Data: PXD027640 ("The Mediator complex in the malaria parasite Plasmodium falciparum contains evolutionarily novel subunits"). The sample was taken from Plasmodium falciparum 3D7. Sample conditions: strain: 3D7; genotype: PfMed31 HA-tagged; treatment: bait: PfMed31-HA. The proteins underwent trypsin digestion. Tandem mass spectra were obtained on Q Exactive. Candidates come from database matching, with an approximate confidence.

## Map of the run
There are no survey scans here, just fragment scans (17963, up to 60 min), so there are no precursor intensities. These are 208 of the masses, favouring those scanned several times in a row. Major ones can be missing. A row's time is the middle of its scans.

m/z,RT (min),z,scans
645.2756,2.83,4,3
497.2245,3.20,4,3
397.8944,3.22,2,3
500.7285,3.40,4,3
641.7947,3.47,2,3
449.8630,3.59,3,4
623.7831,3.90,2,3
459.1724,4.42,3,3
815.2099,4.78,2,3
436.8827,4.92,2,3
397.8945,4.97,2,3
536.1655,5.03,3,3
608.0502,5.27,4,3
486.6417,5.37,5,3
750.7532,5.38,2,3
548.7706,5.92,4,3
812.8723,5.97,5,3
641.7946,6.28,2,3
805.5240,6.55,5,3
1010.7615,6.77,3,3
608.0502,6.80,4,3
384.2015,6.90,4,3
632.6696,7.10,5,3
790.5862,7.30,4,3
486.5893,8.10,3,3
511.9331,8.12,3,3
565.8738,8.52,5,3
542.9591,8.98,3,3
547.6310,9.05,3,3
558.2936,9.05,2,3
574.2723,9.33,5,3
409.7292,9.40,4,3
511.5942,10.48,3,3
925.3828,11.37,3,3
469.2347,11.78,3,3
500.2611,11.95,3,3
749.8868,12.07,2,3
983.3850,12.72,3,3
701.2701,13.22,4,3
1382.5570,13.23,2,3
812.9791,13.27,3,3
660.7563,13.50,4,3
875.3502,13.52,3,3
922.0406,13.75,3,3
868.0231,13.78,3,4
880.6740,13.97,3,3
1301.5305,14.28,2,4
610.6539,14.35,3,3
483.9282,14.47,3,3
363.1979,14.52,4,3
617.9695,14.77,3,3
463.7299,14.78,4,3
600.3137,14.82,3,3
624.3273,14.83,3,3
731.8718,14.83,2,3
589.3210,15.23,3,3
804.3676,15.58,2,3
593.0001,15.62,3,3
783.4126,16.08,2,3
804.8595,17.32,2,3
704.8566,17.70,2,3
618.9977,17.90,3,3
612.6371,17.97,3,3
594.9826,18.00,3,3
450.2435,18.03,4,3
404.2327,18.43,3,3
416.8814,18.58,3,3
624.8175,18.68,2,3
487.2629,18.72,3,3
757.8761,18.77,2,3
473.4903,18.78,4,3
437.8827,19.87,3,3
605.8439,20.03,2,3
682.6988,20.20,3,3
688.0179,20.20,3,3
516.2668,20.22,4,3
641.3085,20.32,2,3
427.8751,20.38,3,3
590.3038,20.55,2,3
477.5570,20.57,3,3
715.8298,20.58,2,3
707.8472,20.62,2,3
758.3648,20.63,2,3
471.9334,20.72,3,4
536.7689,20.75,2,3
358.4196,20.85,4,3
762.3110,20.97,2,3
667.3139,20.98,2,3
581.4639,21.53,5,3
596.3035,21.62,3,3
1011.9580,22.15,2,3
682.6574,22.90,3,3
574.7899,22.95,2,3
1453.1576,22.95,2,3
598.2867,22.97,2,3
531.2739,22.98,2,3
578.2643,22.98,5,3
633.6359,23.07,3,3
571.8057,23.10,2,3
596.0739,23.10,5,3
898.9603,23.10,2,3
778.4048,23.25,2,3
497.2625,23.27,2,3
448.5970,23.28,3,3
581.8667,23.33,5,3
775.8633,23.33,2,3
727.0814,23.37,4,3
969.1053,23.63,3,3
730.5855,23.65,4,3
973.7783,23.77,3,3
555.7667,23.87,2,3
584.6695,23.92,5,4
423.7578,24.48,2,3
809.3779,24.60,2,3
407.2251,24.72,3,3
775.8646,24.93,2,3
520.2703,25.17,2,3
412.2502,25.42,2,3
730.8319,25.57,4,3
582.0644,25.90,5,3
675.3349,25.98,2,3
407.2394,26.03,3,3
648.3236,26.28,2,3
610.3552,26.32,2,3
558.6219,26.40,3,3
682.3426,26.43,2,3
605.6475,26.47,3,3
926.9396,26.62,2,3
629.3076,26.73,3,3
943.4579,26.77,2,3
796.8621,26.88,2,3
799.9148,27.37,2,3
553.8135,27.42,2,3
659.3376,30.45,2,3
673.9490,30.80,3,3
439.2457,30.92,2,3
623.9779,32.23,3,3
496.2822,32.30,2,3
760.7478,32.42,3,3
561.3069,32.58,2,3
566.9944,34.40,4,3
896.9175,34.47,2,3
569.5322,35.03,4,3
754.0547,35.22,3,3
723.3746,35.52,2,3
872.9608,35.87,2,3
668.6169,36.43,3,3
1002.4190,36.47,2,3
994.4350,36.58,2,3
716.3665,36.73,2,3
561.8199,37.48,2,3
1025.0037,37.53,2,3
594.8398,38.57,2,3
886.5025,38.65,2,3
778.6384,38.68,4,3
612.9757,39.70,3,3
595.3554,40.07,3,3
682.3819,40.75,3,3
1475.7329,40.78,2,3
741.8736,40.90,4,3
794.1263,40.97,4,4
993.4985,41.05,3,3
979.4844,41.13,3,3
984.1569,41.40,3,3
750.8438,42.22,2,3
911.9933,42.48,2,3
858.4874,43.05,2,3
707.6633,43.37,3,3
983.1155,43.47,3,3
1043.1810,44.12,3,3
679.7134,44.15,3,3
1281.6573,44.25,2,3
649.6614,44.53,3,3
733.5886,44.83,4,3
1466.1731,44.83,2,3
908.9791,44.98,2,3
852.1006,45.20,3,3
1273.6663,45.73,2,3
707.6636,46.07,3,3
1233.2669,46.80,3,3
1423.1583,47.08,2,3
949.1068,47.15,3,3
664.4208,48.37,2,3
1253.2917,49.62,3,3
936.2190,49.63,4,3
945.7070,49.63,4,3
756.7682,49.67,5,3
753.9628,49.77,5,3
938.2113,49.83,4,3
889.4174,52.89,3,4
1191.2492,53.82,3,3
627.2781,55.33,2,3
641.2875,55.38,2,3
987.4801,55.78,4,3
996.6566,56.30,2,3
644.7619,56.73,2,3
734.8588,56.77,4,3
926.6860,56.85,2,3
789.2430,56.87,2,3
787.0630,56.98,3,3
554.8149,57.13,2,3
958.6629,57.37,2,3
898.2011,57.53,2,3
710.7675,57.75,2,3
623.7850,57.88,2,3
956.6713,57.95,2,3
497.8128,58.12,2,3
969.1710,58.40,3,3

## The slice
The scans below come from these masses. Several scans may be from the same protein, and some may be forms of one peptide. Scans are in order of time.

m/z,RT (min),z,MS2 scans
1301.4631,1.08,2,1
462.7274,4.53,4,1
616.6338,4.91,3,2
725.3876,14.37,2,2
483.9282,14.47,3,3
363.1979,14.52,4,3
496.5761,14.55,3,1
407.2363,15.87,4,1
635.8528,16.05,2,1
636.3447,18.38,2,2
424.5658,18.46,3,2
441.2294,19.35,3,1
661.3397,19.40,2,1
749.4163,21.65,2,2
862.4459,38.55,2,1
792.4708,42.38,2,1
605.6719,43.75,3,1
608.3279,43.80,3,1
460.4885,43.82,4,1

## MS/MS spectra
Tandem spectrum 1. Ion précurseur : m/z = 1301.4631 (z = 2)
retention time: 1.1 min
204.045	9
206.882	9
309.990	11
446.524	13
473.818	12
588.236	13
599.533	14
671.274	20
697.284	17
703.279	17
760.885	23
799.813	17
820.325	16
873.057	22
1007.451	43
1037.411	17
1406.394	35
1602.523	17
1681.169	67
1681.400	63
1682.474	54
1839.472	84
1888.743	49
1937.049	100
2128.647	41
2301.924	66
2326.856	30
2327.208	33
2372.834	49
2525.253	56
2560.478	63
Top candidate: not identified

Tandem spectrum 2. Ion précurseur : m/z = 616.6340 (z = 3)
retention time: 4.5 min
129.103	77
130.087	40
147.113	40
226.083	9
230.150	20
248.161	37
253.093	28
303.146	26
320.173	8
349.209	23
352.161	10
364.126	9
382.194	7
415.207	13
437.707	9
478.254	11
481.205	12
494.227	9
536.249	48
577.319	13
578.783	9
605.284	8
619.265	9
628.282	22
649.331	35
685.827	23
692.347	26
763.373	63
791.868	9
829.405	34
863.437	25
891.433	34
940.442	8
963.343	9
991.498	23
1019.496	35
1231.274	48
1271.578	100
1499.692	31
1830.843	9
Top candidate: YRSELNQQHDVETTK - 99%
Protein: 40S ribosomal protein S6 (PF3D7_1342000, Q8IDR9)
Assignments: 129.103 [y1-H2O], 130.087 [y1-NH3], 147.113 [y1], 230.150 [y2-H2O], 248.161 [y2], 253.093 [int HD], 303.146 [b2-NH3], 320.173 [b2], 349.209 [y3], 352.161 [int HDV], 382.194 [b6 2+], 415.207 [y7 2+], 437.707 [b7-NH3 2+], 478.254 [y4], 481.205 [int HDVE], 536.249 [b4], 577.319 [y5], 578.783 [b9 2+], 649.331 [b5], 685.827 [b11 2+], 692.347 [y6], 763.373 [b6], 791.868 [b13-H2O 2+], 829.405 [y7], 863.437 [a7], 891.433 [b7], 940.442 [y8-NH3], 991.498 [a8], 1019.496 [b8], 1271.578 [b10], 1499.692 [b12]

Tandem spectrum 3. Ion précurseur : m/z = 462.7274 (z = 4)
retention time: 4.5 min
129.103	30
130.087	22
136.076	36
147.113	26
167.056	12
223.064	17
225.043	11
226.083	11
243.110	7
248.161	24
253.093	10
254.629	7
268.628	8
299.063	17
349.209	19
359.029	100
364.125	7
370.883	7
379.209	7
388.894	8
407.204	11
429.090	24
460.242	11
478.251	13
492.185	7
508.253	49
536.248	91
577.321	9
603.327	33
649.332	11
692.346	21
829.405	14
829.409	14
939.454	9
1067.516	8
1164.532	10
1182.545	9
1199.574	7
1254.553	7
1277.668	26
Same neutral mass as scan 2, at another charge and at about the same time. Shared peaks include that scan's b5, y1, y2, y3, y4, y5, y6 and y7.
Top candidate: YRSELNQQHDVETTK - 99%
Protein: 40S ribosomal protein S6 (PF3D7_1342000, Q8IDR9)
Assignments: 129.103 [y1-H2O], 130.087 [y1-NH3], 136.076 [Y immonium], 147.113 [y1], 243.110 [int NQ], 248.161 [y2], 253.093 [int HD], 268.628 [b4 2+], 349.209 [y3], 379.209 [a3], 407.204 [b3], 460.242 [y4-H2O], 478.251 [y4], 508.253 [a4], 536.248 [b4], 577.321 [y5], 649.332 [b5], 692.346 [y6], 829.405 [y7], 939.454 [y8-H2O], 1067.516 [y9-H2O], 1182.545 [y10-NH3], 1199.574 [y10], 1254.553 [b10-NH3]

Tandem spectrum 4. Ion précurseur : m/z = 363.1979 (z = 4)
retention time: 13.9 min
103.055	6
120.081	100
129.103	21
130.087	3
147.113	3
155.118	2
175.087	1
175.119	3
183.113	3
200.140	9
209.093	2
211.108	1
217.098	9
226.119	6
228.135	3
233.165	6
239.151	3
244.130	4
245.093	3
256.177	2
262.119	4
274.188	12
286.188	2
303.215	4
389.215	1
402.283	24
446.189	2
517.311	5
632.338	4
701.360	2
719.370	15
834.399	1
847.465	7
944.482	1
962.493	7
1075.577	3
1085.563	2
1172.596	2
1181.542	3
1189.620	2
Top candidate: LFNLDKSDDVRK - 99%
Protein: 40S ribosomal protein S6 (PF3D7_1342000, Q8IDR9)
Assignments: 120.081 [F immonium], 129.103 [y1-H2O], 130.087 [y1-NH3], 147.113 [y1], 200.140 [int NL-CO], 228.135 [int NL], 233.165 [a2], 244.130 [int DK], 256.177 [int VR], 262.119 [int FN], 286.188 [y2-NH3], 303.215 [y2], 402.283 [y3], 446.189 [int DKSD], 517.311 [y4], 632.338 [y5], 701.360 [y6-H2O], 719.370 [y6], 847.465 [y7], 944.482 [y8-H2O], 962.493 [y8], 1075.577 [y9], 1172.596 [y10-NH3], 1189.620 [y10]

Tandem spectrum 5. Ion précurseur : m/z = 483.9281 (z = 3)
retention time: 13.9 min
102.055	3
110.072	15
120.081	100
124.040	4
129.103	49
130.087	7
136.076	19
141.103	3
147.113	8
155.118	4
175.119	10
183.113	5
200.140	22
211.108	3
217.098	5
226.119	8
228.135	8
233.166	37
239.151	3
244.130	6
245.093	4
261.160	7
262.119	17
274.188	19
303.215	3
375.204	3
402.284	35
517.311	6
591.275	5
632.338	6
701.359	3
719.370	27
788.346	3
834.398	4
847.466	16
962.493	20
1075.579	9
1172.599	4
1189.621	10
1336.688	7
Same neutral mass as scan 4, at another charge and at about the same time. Shared peaks include scan 4's y3, y4, y5, y6, y7, y8, y9 and y10.
Top candidate: LFNLDKSDDVRK - 99%
Protein: 40S ribosomal protein S6 (PF3D7_1342000, Q8IDR9)
Assignments: 120.081 [F immonium], 129.103 [y1-H2O], 130.087 [y1-NH3], 147.113 [y1], 200.140 [int NL-CO], 228.135 [int NL], 233.166 [a2], 244.130 [int DK], 261.160 [b2], 262.119 [int FN], 303.215 [y2], 375.204 [b3], 402.284 [y3], 517.311 [y4], 632.338 [y5], 701.359 [y6-H2O], 719.370 [y6], 847.466 [y7], 962.493 [y8], 1075.579 [y9], 1172.599 [y10-NH3], 1189.621 [y10], 1336.688 [y11]

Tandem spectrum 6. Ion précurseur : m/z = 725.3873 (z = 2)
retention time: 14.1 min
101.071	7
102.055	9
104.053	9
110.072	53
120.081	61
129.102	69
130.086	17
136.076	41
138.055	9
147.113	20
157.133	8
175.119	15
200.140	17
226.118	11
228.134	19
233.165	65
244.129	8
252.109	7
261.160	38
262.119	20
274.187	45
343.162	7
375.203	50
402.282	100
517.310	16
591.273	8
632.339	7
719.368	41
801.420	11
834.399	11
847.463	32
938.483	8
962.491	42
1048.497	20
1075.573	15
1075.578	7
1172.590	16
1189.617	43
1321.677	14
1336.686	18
The same neutral mass as scan 5, at another charge and at about the same time. The peaks in common include that scan's y4, y5, y6, y7, y8, y9, y10 and y11.
Top candidate: LFNLDKSDDVRK - 99%
Protein: 40S ribosomal protein S6 (PF3D7_1342000, Q8IDR9)
Assignments: 120.081 [F immonium], 129.102 [y1-H2O], 130.086 [y1-NH3], 147.113 [y1], 200.140 [int NL-CO], 228.134 [int NL], 233.165 [a2], 244.129 [int DK], 261.160 [b2], 262.119 [int FN], 343.162 [int NLD], 375.203 [b3], 402.282 [y3], 517.310 [y4], 632.339 [y5], 719.368 [y6], 801.420 [b7-NH3], 847.463 [y7], 962.491 [y8], 1048.497 [b9], 1075.573 [y9], 1172.590 [y10-NH3], 1189.617 [y10], 1336.686 [y11]

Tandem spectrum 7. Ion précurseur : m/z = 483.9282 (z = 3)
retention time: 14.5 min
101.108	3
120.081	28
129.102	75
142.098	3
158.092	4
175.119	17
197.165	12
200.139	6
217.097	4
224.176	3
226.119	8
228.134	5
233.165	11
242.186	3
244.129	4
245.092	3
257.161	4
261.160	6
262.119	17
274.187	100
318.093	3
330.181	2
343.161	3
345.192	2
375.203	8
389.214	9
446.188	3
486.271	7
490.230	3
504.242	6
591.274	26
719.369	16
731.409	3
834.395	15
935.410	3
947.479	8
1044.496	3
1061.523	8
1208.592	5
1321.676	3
Top candidate: KLFNLDKSDDVR - 99%
Protein: 40S ribosomal protein S6 (PF3D7_1342000, Q8IDR9)
Assignments: 101.108 [a1], 120.081 [F immonium], 158.092 [y1-NH3], 175.119 [y1], 200.139 [int NL-CO], 224.176 [b2-H2O], 228.134 [int NL], 233.165 [int LF-CO], 242.186 [b2], 244.129 [int DK], 257.161 [y2-NH3], 261.160 [int LF], 262.119 [int FN], 274.187 [y2], 318.093 [int SDD], 343.161 [int NLD], 375.203 [int LFN], 389.214 [y3], 446.188 [int DKSD], 486.271 [b4-NH3], 490.230 [int FNLD], 504.242 [y4], 591.274 [y5], 719.369 [y6], 731.409 [b6], 834.395 [y7], 947.479 [y8], 1044.496 [y9-NH3], 1061.523 [y9], 1208.592 [y10], 1321.676 [y11]

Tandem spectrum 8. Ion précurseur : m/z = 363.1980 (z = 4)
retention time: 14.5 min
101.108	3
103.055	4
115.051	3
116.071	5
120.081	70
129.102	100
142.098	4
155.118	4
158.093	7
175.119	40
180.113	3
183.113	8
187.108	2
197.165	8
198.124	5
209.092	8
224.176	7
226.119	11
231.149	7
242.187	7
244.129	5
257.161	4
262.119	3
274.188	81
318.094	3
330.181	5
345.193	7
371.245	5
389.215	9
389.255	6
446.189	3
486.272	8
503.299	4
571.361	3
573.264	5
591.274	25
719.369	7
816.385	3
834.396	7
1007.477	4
Same neutral mass as scan 7, at another charge and at about the same time. Shared peaks include that scan's b2, y1, y2, y3, y5, y6 and y7.
Top candidate: KLFNLDKSDDVR - 99%
Protein: 40S ribosomal protein S6 (PF3D7_1342000, Q8IDR9)
Assignments: 101.108 [a1], 120.081 [F immonium], 158.093 [y1-NH3], 175.119 [y1], 224.176 [b2-H2O], 242.187 [b2], 244.129 [int DK], 257.161 [y2-NH3], 262.119 [int FN], 274.188 [y2], 318.094 [int SDD], 371.245 [b3-H2O], 389.215 [y3], 389.255 [b3], 446.189 [int DKSD], 486.272 [b4-NH3], 503.299 [b4], 573.264 [y5-H2O], 591.274 [y5], 719.369 [y6], 816.385 [y7-H2O], 834.396 [y7]

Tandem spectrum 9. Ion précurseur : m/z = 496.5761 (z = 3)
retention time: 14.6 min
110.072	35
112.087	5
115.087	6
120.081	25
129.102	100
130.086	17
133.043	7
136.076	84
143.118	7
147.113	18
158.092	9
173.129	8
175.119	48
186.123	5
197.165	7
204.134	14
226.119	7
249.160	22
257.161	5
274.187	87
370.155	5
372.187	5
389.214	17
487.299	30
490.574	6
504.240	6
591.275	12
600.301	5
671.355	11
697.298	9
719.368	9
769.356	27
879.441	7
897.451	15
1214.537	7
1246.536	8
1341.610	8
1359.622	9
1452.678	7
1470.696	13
Compared with scan 8, the neutral mass is about 37.94 Da heavier. Recurring here: scan 8's y1, y2, y3, y5 and y6.
Top candidate: KLFNLDKSDDVR with a calcium ion in place of two protons (+37.947 Da); the site is not settled - 90%
Protein: 40S ribosomal protein S6 (PF3D7_1342000, Q8IDR9)
Assignments: 112.087 [R-NH3 immonium], 120.081 [F immonium], 158.092 [y1-NH3], 175.119 [y1], 186.123 [b3-H2O 2+], 257.161 [y2-NH3], 274.187 [y2], 372.187 [y3-NH3], 389.214 [y3], 490.574 [precursor-H2O 3+], 504.240 [y4], 591.275 [y5], 719.368 [y6], 769.356 [b6], 879.441 [b7-H2O], 897.451 [b7], 1214.537 [b10], 1246.536 [y10], 1341.610 [y11-H2O], 1359.622 [y11]

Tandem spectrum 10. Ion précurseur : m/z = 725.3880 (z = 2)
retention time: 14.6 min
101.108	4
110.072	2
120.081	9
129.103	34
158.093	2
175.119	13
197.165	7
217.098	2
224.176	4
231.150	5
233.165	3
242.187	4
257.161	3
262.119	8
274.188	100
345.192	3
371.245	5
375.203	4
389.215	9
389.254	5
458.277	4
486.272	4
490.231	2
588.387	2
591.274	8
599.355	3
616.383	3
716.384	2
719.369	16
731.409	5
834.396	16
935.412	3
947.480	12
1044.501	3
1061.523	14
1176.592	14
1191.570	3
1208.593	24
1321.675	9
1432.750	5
The same neutral mass as scan 7, in a different charge state and at about the same time. Shared peaks include that scan's y3, y5, y6, y7, y8, y9, y10 and y11.
Top candidate: KLFNLDKSDDVR - 99%
Protein: 40S ribosomal protein S6 (PF3D7_1342000, Q8IDR9)
Assignments: 101.108 [a1], 120.081 [F immonium], 158.093 [y1-NH3], 175.119 [y1], 224.176 [b2-H2O], 242.187 [b2], 257.161 [y2-NH3], 262.119 [int FN], 274.188 [y2], 371.245 [b3-H2O], 375.203 [int LFN], 389.215 [y3], 389.254 [b3], 486.272 [b4-NH3], 490.231 [int FNLD], 588.387 [a5], 591.274 [y5], 599.355 [b5-NH3], 616.383 [b5], 716.384 [precursor-H2O 2+], 719.369 [y6], 731.409 [b6], 834.396 [y7], 947.480 [y8], 1044.501 [y9-NH3], 1061.523 [y9], 1176.592 [b10], 1191.570 [y10-NH3], 1208.593 [y10], 1321.675 [y11]

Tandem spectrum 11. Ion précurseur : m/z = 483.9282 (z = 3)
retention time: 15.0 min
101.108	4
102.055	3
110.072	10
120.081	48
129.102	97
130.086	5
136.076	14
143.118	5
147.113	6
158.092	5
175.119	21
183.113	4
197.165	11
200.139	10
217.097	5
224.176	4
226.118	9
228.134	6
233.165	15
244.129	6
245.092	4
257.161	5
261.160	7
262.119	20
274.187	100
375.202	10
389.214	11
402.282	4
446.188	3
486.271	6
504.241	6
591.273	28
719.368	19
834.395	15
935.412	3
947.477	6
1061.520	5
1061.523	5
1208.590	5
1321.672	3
Same precursor as scan 7. Shared peaks include that scan's y4, y5, y6, y7, y8, y9, y10 and y11.
Top candidate: KLFNLDKSDDVR - 99%
Protein: 40S ribosomal protein S6 (PF3D7_1342000, Q8IDR9)
Assignments: 101.108 [a1], 120.081 [F immonium], 158.092 [y1-NH3], 175.119 [y1], 200.139 [int NL-CO], 224.176 [b2-H2O], 228.134 [int NL], 233.165 [int LF-CO], 244.129 [int DK], 257.161 [y2-NH3], 261.160 [int LF], 262.119 [int FN], 274.187 [y2], 375.202 [int LFN], 389.214 [y3], 446.188 [int DKSD], 486.271 [b4-NH3], 504.241 [y4], 591.273 [y5], 719.368 [y6], 834.395 [y7], 947.477 [y8], 1061.523 [y9], 1208.590 [y10], 1321.672 [y11]

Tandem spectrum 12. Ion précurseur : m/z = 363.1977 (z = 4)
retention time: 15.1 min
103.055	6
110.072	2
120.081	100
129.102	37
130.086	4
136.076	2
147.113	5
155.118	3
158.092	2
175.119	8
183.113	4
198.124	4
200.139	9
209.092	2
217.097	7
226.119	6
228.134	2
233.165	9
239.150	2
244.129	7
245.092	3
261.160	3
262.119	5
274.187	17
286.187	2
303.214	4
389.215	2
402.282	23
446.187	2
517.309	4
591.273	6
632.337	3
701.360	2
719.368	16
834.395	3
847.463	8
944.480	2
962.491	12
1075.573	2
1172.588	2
The same neutral mass as scan 5, at another charge. Recurring here: that scan's y2, y3, y4, y5, y6, y7, y8 and y9.
Top candidate: LFNLDKSDDVRK - 99%
Protein: 40S ribosomal protein S6 (PF3D7_1342000, Q8IDR9)
Assignments: 120.081 [F immonium], 129.102 [y1-H2O], 130.086 [y1-NH3], 147.113 [y1], 200.139 [int NL-CO], 228.134 [int NL], 233.165 [a2], 244.129 [int DK], 261.160 [b2], 262.119 [int FN], 286.187 [y2-NH3], 303.214 [y2], 402.282 [y3], 446.187 [int DKSD], 517.309 [y4], 632.337 [y5], 701.360 [y6-H2O], 719.368 [y6], 847.463 [y7], 944.480 [y8-H2O], 962.491 [y8], 1075.573 [y9], 1172.588 [y10-NH3]

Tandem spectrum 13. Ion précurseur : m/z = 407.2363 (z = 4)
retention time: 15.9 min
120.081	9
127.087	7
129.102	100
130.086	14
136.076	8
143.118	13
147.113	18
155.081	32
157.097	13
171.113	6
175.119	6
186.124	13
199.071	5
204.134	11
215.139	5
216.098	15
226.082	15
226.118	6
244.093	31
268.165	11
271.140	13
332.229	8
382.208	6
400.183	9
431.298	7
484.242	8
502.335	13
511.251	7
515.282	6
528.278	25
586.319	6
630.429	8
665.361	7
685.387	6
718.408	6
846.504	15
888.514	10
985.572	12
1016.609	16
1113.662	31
Top candidate: GVNEIPGLTDKAVGKK - 98%
Protein: 40S ribosomal protein S6 (PF3D7_1342000, Q8IDR9)
Assignments: 127.087 [int PG-CO], 129.102 [a2], 130.086 [y1-NH3], 143.118 [int GL-CO], 147.113 [y1], 155.081 [int PG], 157.097 [b2], 171.113 [int GL], 186.124 [int GK], 215.139 [int LT], 216.098 [int NE-CO], 226.082 [int NE-H2O], 244.093 [int NE], 268.165 [int IPG], 271.140 [b3], 332.229 [y3], 400.183 [b4], 431.298 [y4], 484.242 [int PGLTD], 502.335 [y5], 630.429 [y6], 846.504 [y8], 1016.609 [y10], 1113.662 [y11]

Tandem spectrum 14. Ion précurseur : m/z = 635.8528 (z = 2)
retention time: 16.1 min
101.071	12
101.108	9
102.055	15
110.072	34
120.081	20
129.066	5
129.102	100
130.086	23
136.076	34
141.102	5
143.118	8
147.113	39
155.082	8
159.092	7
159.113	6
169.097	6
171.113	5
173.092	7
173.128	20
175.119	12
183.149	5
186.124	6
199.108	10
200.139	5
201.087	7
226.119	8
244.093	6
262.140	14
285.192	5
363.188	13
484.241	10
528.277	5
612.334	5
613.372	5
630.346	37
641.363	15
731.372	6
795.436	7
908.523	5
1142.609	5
Top candidate: KGVNEIPGLTDK - 99%
Protein: 40S ribosomal protein S6 (PF3D7_1342000, Q8IDR9)
Assignments: 101.108 [a1], 102.055 [E immonium], 129.102 [y1-H2O], 130.086 [y1-NH3], 147.113 [y1], 169.097 [b2-NH3], 186.124 [b2], 262.140 [y2], 285.192 [b3], 363.188 [y3], 484.241 [int PGLTD], 528.277 [b5], 612.334 [y6-H2O], 630.346 [y6], 641.363 [b6], 795.436 [b8], 908.523 [b9], 1142.609 [y11]

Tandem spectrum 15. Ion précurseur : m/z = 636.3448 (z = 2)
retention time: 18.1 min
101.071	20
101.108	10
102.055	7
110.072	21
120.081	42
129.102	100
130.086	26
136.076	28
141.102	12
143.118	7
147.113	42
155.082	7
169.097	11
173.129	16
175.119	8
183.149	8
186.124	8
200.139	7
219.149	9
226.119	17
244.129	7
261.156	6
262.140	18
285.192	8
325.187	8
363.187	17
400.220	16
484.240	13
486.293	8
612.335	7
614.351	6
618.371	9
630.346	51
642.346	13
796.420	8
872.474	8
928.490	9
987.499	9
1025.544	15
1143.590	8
Relative to scan 14, this peptide measures about 0.98 Da heavier. Recurring here: that scan's b2, b3, y1, y2, y3 and y6. Moved by the same mass: scan 14's b6 to 642.346, b8 to 796.420, y11 to 1143.590.
Top candidate: KGVN[Deamidated]EIPGLTDK - 99%
Protein: 40S ribosomal protein S6 (PF3D7_1342000, Q8IDR9)
Assignments: 101.108 [a1], 102.055 [E immonium], 129.102 [y1-H2O], 130.086 [y1-NH3], 147.113 [y1], 155.082 [int PG], 169.097 [b2-NH3], 186.124 [b2], 244.129 [y2-H2O], 262.140 [y2], 285.192 [b3], 363.187 [y3], 400.220 [b4], 484.240 [int PGLTD], 612.335 [y6-H2O], 614.351 [a6], 630.346 [y6], 642.346 [b6], 796.420 [b8], 872.474 [y8], 987.499 [y9], 1143.590 [y11]

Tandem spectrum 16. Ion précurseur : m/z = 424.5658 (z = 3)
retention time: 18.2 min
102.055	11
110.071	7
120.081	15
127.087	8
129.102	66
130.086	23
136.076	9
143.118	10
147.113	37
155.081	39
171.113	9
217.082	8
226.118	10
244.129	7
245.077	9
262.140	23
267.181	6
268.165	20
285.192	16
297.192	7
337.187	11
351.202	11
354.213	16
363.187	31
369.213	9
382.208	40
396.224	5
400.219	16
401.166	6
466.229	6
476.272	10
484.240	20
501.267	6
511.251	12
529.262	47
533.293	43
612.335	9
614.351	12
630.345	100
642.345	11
Same neutral mass as scan 15, at another charge and at about the same time. Recurring here: that scan's b3, b4, b6, y1, y2, y3 and y6.
Top candidate: KGVN[Deamidated]EIPGLTDK - 99%
Protein: 40S ribosomal protein S6 (PF3D7_1342000, Q8IDR9)
Assignments: 102.055 [E immonium], 127.087 [int PG-CO], 129.102 [y1-H2O], 130.086 [y1-NH3], 143.118 [int GL-CO], 147.113 [y1], 155.081 [int PG], 171.113 [int GL], 217.082 [int TD], 244.129 [y2-H2O], 245.077 [int N[Deamidated]E], 262.140 [y2], 267.181 [b3-H2O], 268.165 [b3-NH3], 285.192 [b3], 363.187 [y3], 369.213 [int PGLT], 382.208 [b4-H2O], 400.219 [b4], 401.166 [int GVN[Deamidated]E], 476.272 [y4], 484.240 [int PGLTD], 501.267 [a5], 511.251 [b5-H2O], 529.262 [b5], 533.293 [y5], 612.335 [y6-H2O], 614.351 [a6], 630.345 [y6], 642.345 [b6]

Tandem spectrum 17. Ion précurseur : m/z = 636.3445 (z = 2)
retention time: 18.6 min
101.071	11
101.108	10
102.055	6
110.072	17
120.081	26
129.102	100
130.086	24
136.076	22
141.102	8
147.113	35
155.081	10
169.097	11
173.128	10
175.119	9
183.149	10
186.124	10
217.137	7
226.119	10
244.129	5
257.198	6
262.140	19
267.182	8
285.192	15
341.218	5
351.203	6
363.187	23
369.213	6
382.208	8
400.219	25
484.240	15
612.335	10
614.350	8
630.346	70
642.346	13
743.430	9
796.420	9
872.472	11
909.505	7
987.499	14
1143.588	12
Same precursor as scan 15. Recurring here: scan 15's b8, y1, y2, y3, y6, y8, y9 and y11.
Top candidate: KGVN[Deamidated]EIPGLTDK - 99%
Protein: 40S ribosomal protein S6 (PF3D7_1342000, Q8IDR9)
Assignments: 101.108 [a1], 102.055 [E immonium], 129.102 [y1-H2O], 130.086 [y1-NH3], 147.113 [y1], 155.081 [int PG], 169.097 [b2-NH3], 186.124 [b2], 244.129 [y2-H2O], 257.198 [a3], 262.140 [y2], 267.182 [b3-H2O], 285.192 [b3], 363.187 [y3], 369.213 [int PGLT], 382.208 [b4-H2O], 400.219 [b4], 484.240 [int PGLTD], 612.335 [y6-H2O], 614.350 [a6], 630.346 [y6], 642.346 [b6], 743.430 [y7], 796.420 [b8], 872.472 [y8], 909.505 [b9], 987.499 [y9], 1143.588 [y11]

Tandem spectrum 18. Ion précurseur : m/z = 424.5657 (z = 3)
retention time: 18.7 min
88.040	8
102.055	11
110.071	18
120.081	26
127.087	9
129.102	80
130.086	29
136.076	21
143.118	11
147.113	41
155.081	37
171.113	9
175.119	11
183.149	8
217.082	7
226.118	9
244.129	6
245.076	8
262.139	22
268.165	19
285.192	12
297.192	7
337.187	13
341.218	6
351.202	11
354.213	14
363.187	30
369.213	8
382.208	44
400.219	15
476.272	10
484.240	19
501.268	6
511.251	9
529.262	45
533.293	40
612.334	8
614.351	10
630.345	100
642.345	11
The same neutral mass as scan 15, in a different charge state. Shared peaks include scan 15's b3, b4, b6, y1, y2, y3 and y6.
Top candidate: KGVN[Deamidated]EIPGLTDK - 98%
Protein: 40S ribosomal protein S6 (PF3D7_1342000, Q8IDR9)
Assignments: 88.040 [D immonium], 102.055 [E immonium], 127.087 [int PG-CO], 129.102 [y1-H2O], 130.086 [y1-NH3], 143.118 [int GL-CO], 147.113 [y1], 155.081 [int PG], 171.113 [int GL], 217.082 [int TD], 244.129 [y2-H2O], 245.076 [int N[Deamidated]E], 262.139 [y2], 268.165 [b3-NH3], 285.192 [b3], 363.187 [y3], 369.213 [int PGLT], 382.208 [b4-H2O], 400.219 [b4], 476.272 [y4], 484.240 [int PGLTD], 501.268 [a5], 511.251 [b5-H2O], 529.262 [b5], 533.293 [y5], 612.334 [y6-H2O], 614.351 [a6], 630.345 [y6], 642.345 [b6]

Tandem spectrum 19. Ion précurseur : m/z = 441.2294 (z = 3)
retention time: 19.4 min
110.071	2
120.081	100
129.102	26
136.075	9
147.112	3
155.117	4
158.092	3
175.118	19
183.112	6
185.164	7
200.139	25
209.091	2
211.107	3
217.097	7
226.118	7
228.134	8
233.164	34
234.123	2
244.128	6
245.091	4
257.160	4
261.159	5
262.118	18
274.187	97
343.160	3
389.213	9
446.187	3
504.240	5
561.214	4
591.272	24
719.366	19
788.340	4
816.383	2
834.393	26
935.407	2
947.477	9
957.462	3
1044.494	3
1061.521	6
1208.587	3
Against scan 6, the neutral mass is about 128.09 Da lighter. Recurring here: that scan's b2. Shifted by that mass: scan 6's y3 to 274.187 (y2 here), y4 to 389.213 (y3 here), y5 to 504.240 (y4 here), y6 to 591.272 (y5 here), y7 to 719.366 (y6 here).
Top candidate: LFNLDKSDDVR - 99%
Protein: 40S ribosomal protein S6 (PF3D7_1342000, Q8IDR9)
Assignments: 120.081 [F immonium], 158.092 [y1-NH3], 175.118 [y1], 200.139 [int NL-CO], 228.134 [int NL], 233.164 [a2], 234.123 [int FN-CO], 244.128 [int DK], 257.160 [y2-NH3], 261.159 [b2], 262.118 [int FN], 274.187 [y2], 343.160 [int NLD], 389.213 [y3], 446.187 [int DKSD], 504.240 [y4], 591.272 [y5], 719.366 [y6], 816.383 [y7-H2O], 834.393 [y7], 947.477 [y8], 1044.494 [y9-NH3], 1061.521 [y9], 1208.587 [y10]

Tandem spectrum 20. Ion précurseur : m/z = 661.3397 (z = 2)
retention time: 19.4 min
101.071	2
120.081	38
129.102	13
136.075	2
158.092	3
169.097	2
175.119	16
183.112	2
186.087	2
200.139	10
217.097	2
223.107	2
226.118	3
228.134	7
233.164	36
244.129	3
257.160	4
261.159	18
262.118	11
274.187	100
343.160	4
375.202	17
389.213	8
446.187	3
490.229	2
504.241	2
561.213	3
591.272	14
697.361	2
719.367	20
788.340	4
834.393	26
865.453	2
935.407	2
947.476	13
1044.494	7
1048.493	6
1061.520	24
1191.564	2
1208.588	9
Same neutral mass as scan 19, at another charge and at about the same time. Recurring here: scan 19's y3, y4, y5, y6, y7, y8, y9 and y10.
Top candidate: LFNLDKSDDVR - 99%
Protein: 40S ribosomal protein S6 (PF3D7_1342000, Q8IDR9)
Assignments: 120.081 [F immonium], 158.092 [y1-NH3], 175.119 [y1], 200.139 [int NL-CO], 228.134 [int NL], 233.164 [a2], 244.129 [int DK], 257.160 [y2-NH3], 261.159 [b2], 262.118 [int FN], 274.187 [y2], 343.160 [int NLD], 375.202 [b3], 389.213 [y3], 446.187 [int DKSD], 490.229 [int FNLD], 504.241 [y4], 591.272 [y5], 719.367 [y6], 834.393 [y7], 947.476 [y8], 1044.494 [y9-NH3], 1048.493 [b9], 1061.520 [y9], 1191.564 [y10-NH3], 1208.588 [y10]

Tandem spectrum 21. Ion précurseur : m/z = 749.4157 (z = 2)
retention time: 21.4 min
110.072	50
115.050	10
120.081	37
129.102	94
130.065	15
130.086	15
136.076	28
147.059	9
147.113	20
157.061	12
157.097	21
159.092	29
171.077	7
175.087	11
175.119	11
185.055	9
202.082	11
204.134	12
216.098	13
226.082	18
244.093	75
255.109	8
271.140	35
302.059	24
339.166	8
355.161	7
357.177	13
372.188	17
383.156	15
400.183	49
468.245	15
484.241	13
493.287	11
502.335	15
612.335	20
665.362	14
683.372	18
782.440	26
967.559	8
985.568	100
Compared with scan 13, the neutral mass is about 128.10 Da lighter. Recurring here: scan 13's b2, b3, b4 and y1. Shifted by that mass: that scan's y3 to 204.134 (y2 here), y6 to 502.335 (y5 here), y11 to 985.568 (y10 here).
Top candidate: GVNEIPGLTDKAVGK - 99%
Protein: 40S ribosomal protein S6 (PF3D7_1342000, Q8IDR9)
Assignments: 129.102 [a2], 130.086 [y1-NH3], 147.113 [y1], 157.097 [b2], 204.134 [y2], 216.098 [int NE-CO], 226.082 [int NE-H2O], 244.093 [int NE], 271.140 [b3], 339.166 [int NEI-H2O], 357.177 [int NEI], 372.188 [a4], 383.156 [b4-NH3], 400.183 [b4], 484.241 [int PGLTD], 493.287 [y10 2+], 502.335 [y5], 612.335 [int PGLTDK], 967.559 [y10-H2O], 985.568 [y10]

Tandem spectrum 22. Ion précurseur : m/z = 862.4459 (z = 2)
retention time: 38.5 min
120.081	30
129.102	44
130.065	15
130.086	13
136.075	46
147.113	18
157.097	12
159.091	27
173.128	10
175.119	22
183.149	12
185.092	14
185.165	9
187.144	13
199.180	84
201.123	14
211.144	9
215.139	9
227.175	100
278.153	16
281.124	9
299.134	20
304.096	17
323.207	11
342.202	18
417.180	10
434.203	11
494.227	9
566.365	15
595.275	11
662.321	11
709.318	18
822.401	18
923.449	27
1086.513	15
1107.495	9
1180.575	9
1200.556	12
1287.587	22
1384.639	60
Top candidate: ILLPSNYTLNTTDMK - 99%
Protein: Nuclear cap-binding protein subunit 2 (PF3D7_0415500, Q8I1T2)
Assignments: 129.102 [y1-H2O], 130.086 [y1-NH3], 136.075 [Y immonium], 147.113 [y1], 157.097 [int PS-CO], 183.149 [int LP-CO], 185.092 [int PS], 187.144 [int TL-CO], 199.180 [a2], 211.144 [int LP], 215.139 [int TL], 227.175 [b2], 278.153 [y2], 281.124 [int PSN-H2O], 299.134 [int PSN], 494.227 [y4], 595.275 [y5], 709.318 [y6], 822.401 [y7], 923.449 [y8], 1086.513 [y9], 1200.556 [y10], 1287.587 [y11], 1384.639 [y12]

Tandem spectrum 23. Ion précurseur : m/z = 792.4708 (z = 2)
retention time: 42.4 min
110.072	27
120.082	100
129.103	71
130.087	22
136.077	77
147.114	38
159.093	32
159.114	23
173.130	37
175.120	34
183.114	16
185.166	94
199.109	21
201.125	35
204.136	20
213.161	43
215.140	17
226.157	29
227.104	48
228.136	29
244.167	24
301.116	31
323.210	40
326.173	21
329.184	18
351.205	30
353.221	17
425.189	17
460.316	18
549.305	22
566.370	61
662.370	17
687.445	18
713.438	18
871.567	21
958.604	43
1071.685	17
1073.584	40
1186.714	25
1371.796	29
Top candidate: IVGQDLSALNLTLVK - 99%
Protein: 40S ribosomal protein S6 (PF3D7_1342000, Q8IDR9)
Assignments: 129.103 [y1-H2O], 130.087 [y1-NH3], 147.114 [y1], 185.166 [a2], 213.161 [b2], 301.116 [int GQD], 329.184 [int NLT], 460.316 [y4], 687.445 [y6], 871.567 [y8], 958.604 [y9], 1071.685 [y10], 1186.714 [y11], 1371.796 [y13]

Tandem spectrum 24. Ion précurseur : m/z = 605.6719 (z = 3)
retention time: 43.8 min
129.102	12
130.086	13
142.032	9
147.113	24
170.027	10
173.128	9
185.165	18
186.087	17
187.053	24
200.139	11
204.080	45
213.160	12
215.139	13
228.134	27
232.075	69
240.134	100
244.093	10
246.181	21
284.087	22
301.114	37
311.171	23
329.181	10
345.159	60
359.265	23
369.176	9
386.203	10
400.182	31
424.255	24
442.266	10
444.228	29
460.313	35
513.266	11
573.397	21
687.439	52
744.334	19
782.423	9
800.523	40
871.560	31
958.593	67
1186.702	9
Compared with scan 23, the neutral mass is about 231.07 Da heavier. Shared peaks include scan 23's y1, y4, y6, y8, y9 and y11. Shifted by that mass: scan 23's b2 to 444.228 (b4 here).
Top candidate: GC[Propionamide]IVGQDLSALNLTLVK - 75%
Protein: 40S ribosomal protein S6 (PF3D7_1342000, Q8IDR9), if the peptide is right
Assignments: 129.102 [y1-H2O], 130.086 [y1-NH3], 147.113 [y1], 185.165 [int IV-CO], 186.087 [int GQ], 200.139 [int LN-CO], 204.080 [a2], 213.160 [int IV], 215.139 [int LT], 228.134 [int LN], 232.075 [b2], 244.093 [int QD], 246.181 [y2], 301.114 [int GQD], 311.171 [int NLT-H2O], 329.181 [int NLT], 345.159 [b3], 359.265 [y3], 386.203 [int SALN], 400.182 [int VGQD], 442.266 [int LNLT], 444.228 [b4], 460.313 [y4], 573.397 [y5], 687.439 [y6], 744.334 [b7], 800.523 [y7], 871.560 [y8], 958.593 [y9], 1186.702 [y11]

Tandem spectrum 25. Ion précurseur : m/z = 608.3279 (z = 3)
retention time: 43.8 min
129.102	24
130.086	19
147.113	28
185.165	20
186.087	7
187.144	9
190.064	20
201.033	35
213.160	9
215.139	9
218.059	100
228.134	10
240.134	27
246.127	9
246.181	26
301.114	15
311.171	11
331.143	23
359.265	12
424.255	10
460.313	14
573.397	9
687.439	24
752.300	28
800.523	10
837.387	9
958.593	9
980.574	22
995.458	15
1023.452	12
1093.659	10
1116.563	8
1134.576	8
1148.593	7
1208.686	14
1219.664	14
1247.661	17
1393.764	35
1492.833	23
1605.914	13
Against scan 23, this peptide measures about 239.03 Da heavier. The peaks in common include that scan's y1, y4, y6 and y9.
Top candidate: GC[Carbamidomethyl]IVGQDLSALNLTLVK with a sodium ion in place of a proton (+21.982 Da) (unlocalised) - 90%
Protein: 40S ribosomal protein S6 (PF3D7_1342000, Q8IDR9)
Assignments: 129.102 [y1-H2O], 130.086 [y1-NH3], 147.113 [y1], 185.165 [int IV-CO], 186.087 [int GQ], 187.144 [int LT-CO], 190.064 [a2], 213.160 [int IV], 215.139 [int LT], 218.059 [b2], 228.134 [int LN], 246.181 [y2], 331.143 [b3], 359.265 [y3], 460.313 [y4], 573.397 [y5], 687.439 [y6], 752.300 [b7], 800.523 [y7], 958.593 [y9], 995.458 [a10], 1023.452 [b10], 1208.686 [y11], 1393.764 [y13], 1492.833 [y14], 1605.914 [y15]

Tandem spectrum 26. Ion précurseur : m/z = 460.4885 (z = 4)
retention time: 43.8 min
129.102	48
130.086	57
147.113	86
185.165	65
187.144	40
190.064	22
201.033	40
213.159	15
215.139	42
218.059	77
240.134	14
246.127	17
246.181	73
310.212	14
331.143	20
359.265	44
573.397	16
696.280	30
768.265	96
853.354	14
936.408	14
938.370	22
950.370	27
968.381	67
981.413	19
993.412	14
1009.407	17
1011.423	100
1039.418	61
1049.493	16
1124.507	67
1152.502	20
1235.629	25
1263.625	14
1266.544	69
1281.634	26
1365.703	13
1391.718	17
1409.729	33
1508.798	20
Compared with scan 25, the neutral mass is about 15.96 Da heavier. Recurring here: scan 25's b2, b3, y1, y2, y3 and y5. Shifted by that mass: that scan's b7 to 768.265, b10 to 1039.418, y13 to 1409.729, y14 to 1508.798.
Top candidate: GC[Carbamidomethyl]IVGQDLSALNLTLVK, carrying a calcium ion in place of two protons (+37.947 Da) at an undetermined site - 90%
Protein: 40S ribosomal protein S6 (PF3D7_1342000, Q8IDR9)
Assignments: 129.102 [y1-H2O], 130.086 [y1-NH3], 147.113 [y1], 185.165 [int IV-CO], 187.144 [int LT-CO], 190.064 [a2], 213.159 [int IV], 215.139 [int LT], 218.059 [b2], 246.181 [y2], 331.143 [b3], 359.265 [y3], 573.397 [y5], 768.265 [b7], 950.370 [b9-H2O], 968.381 [b9], 1011.423 [a10], 1039.418 [b10], 1124.507 [a11], 1152.502 [b11], 1266.544 [b12], 1391.718 [y13-H2O], 1409.729 [y13], 1508.798 [y14]

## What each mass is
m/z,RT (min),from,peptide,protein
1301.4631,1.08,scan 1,unlabelled,-
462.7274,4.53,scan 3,YRSELNQQHDVETTK,40S ribosomal protein S6 (Q8IDR9)
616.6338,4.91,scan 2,YRSELNQQHDVETTK,40S ribosomal protein S6 (Q8IDR9)
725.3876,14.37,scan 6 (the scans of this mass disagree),LFNLDKSDDVRK,40S ribosomal protein S6 (Q8IDR9)
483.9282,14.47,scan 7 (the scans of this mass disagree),KLFNLDKSDDVR,40S ribosomal protein S6 (Q8IDR9)
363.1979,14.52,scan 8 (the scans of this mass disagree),KLFNLDKSDDVR,40S ribosomal protein S6 (Q8IDR9)
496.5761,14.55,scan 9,"KLFNLDKSDDVR plus a calcium ion in place of two protons (+37.947 Da), site not determined",40S ribosomal protein S6 (Q8IDR9)
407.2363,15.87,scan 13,GVNEIPGLTDKAVGKK,40S ribosomal protein S6 (Q8IDR9)
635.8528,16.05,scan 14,KGVNEIPGLTDK,40S ribosomal protein S6 (Q8IDR9)
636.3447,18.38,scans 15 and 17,KGVN[Deamidated]EIPGLTDK,40S ribosomal protein S6 (Q8IDR9)
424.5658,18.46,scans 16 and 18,KGVN[Deamidated]EIPGLTDK,40S ribosomal protein S6 (Q8IDR9)
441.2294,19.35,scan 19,LFNLDKSDDVR,40S ribosomal protein S6 (Q8IDR9)
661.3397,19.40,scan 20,LFNLDKSDDVR,40S ribosomal protein S6 (Q8IDR9)
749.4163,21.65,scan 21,GVNEIPGLTDKAVGK,40S ribosomal protein S6 (Q8IDR9)
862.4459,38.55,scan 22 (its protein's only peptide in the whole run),ILLPSNYTLNTTDMK,Nuclear cap-binding protein subunit 2 (Q8I1T2) (rests on one peptide)
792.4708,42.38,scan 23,IVGQDLSALNLTLVK,40S ribosomal protein S6 (Q8IDR9)
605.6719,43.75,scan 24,GC[Propionamide]IVGQDLSALNLTLVK (uncertain),"40S ribosomal protein S6 (Q8IDR9), if the peptide is right"
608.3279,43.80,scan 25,"GC[Carbamidomethyl]IVGQDLSALNLTLVK, carrying a sodium ion in place of a proton (+21.982 Da) at an undetermined site",40S ribosomal protein S6 (Q8IDR9)
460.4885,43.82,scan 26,"GC[Carbamidomethyl]IVGQDLSALNLTLVK plus a calcium ion in place of two protons (+37.947 Da), site not determined",40S ribosomal protein S6 (Q8IDR9)

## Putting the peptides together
- Scans 2, 3, 4, 5, 6, 7, 8, 9, 10, 11, 12, 13, 14, 15, 16, 17, 18, 19, 20, 21, 23, 25 and 26: 9 peptides of 40S ribosomal protein S6 (PF3D7_1342000, Q8IDR9). These scans cover residues 99-132, 143-155 and 215-229 of its 306 residues. Scan 24 may belong here too.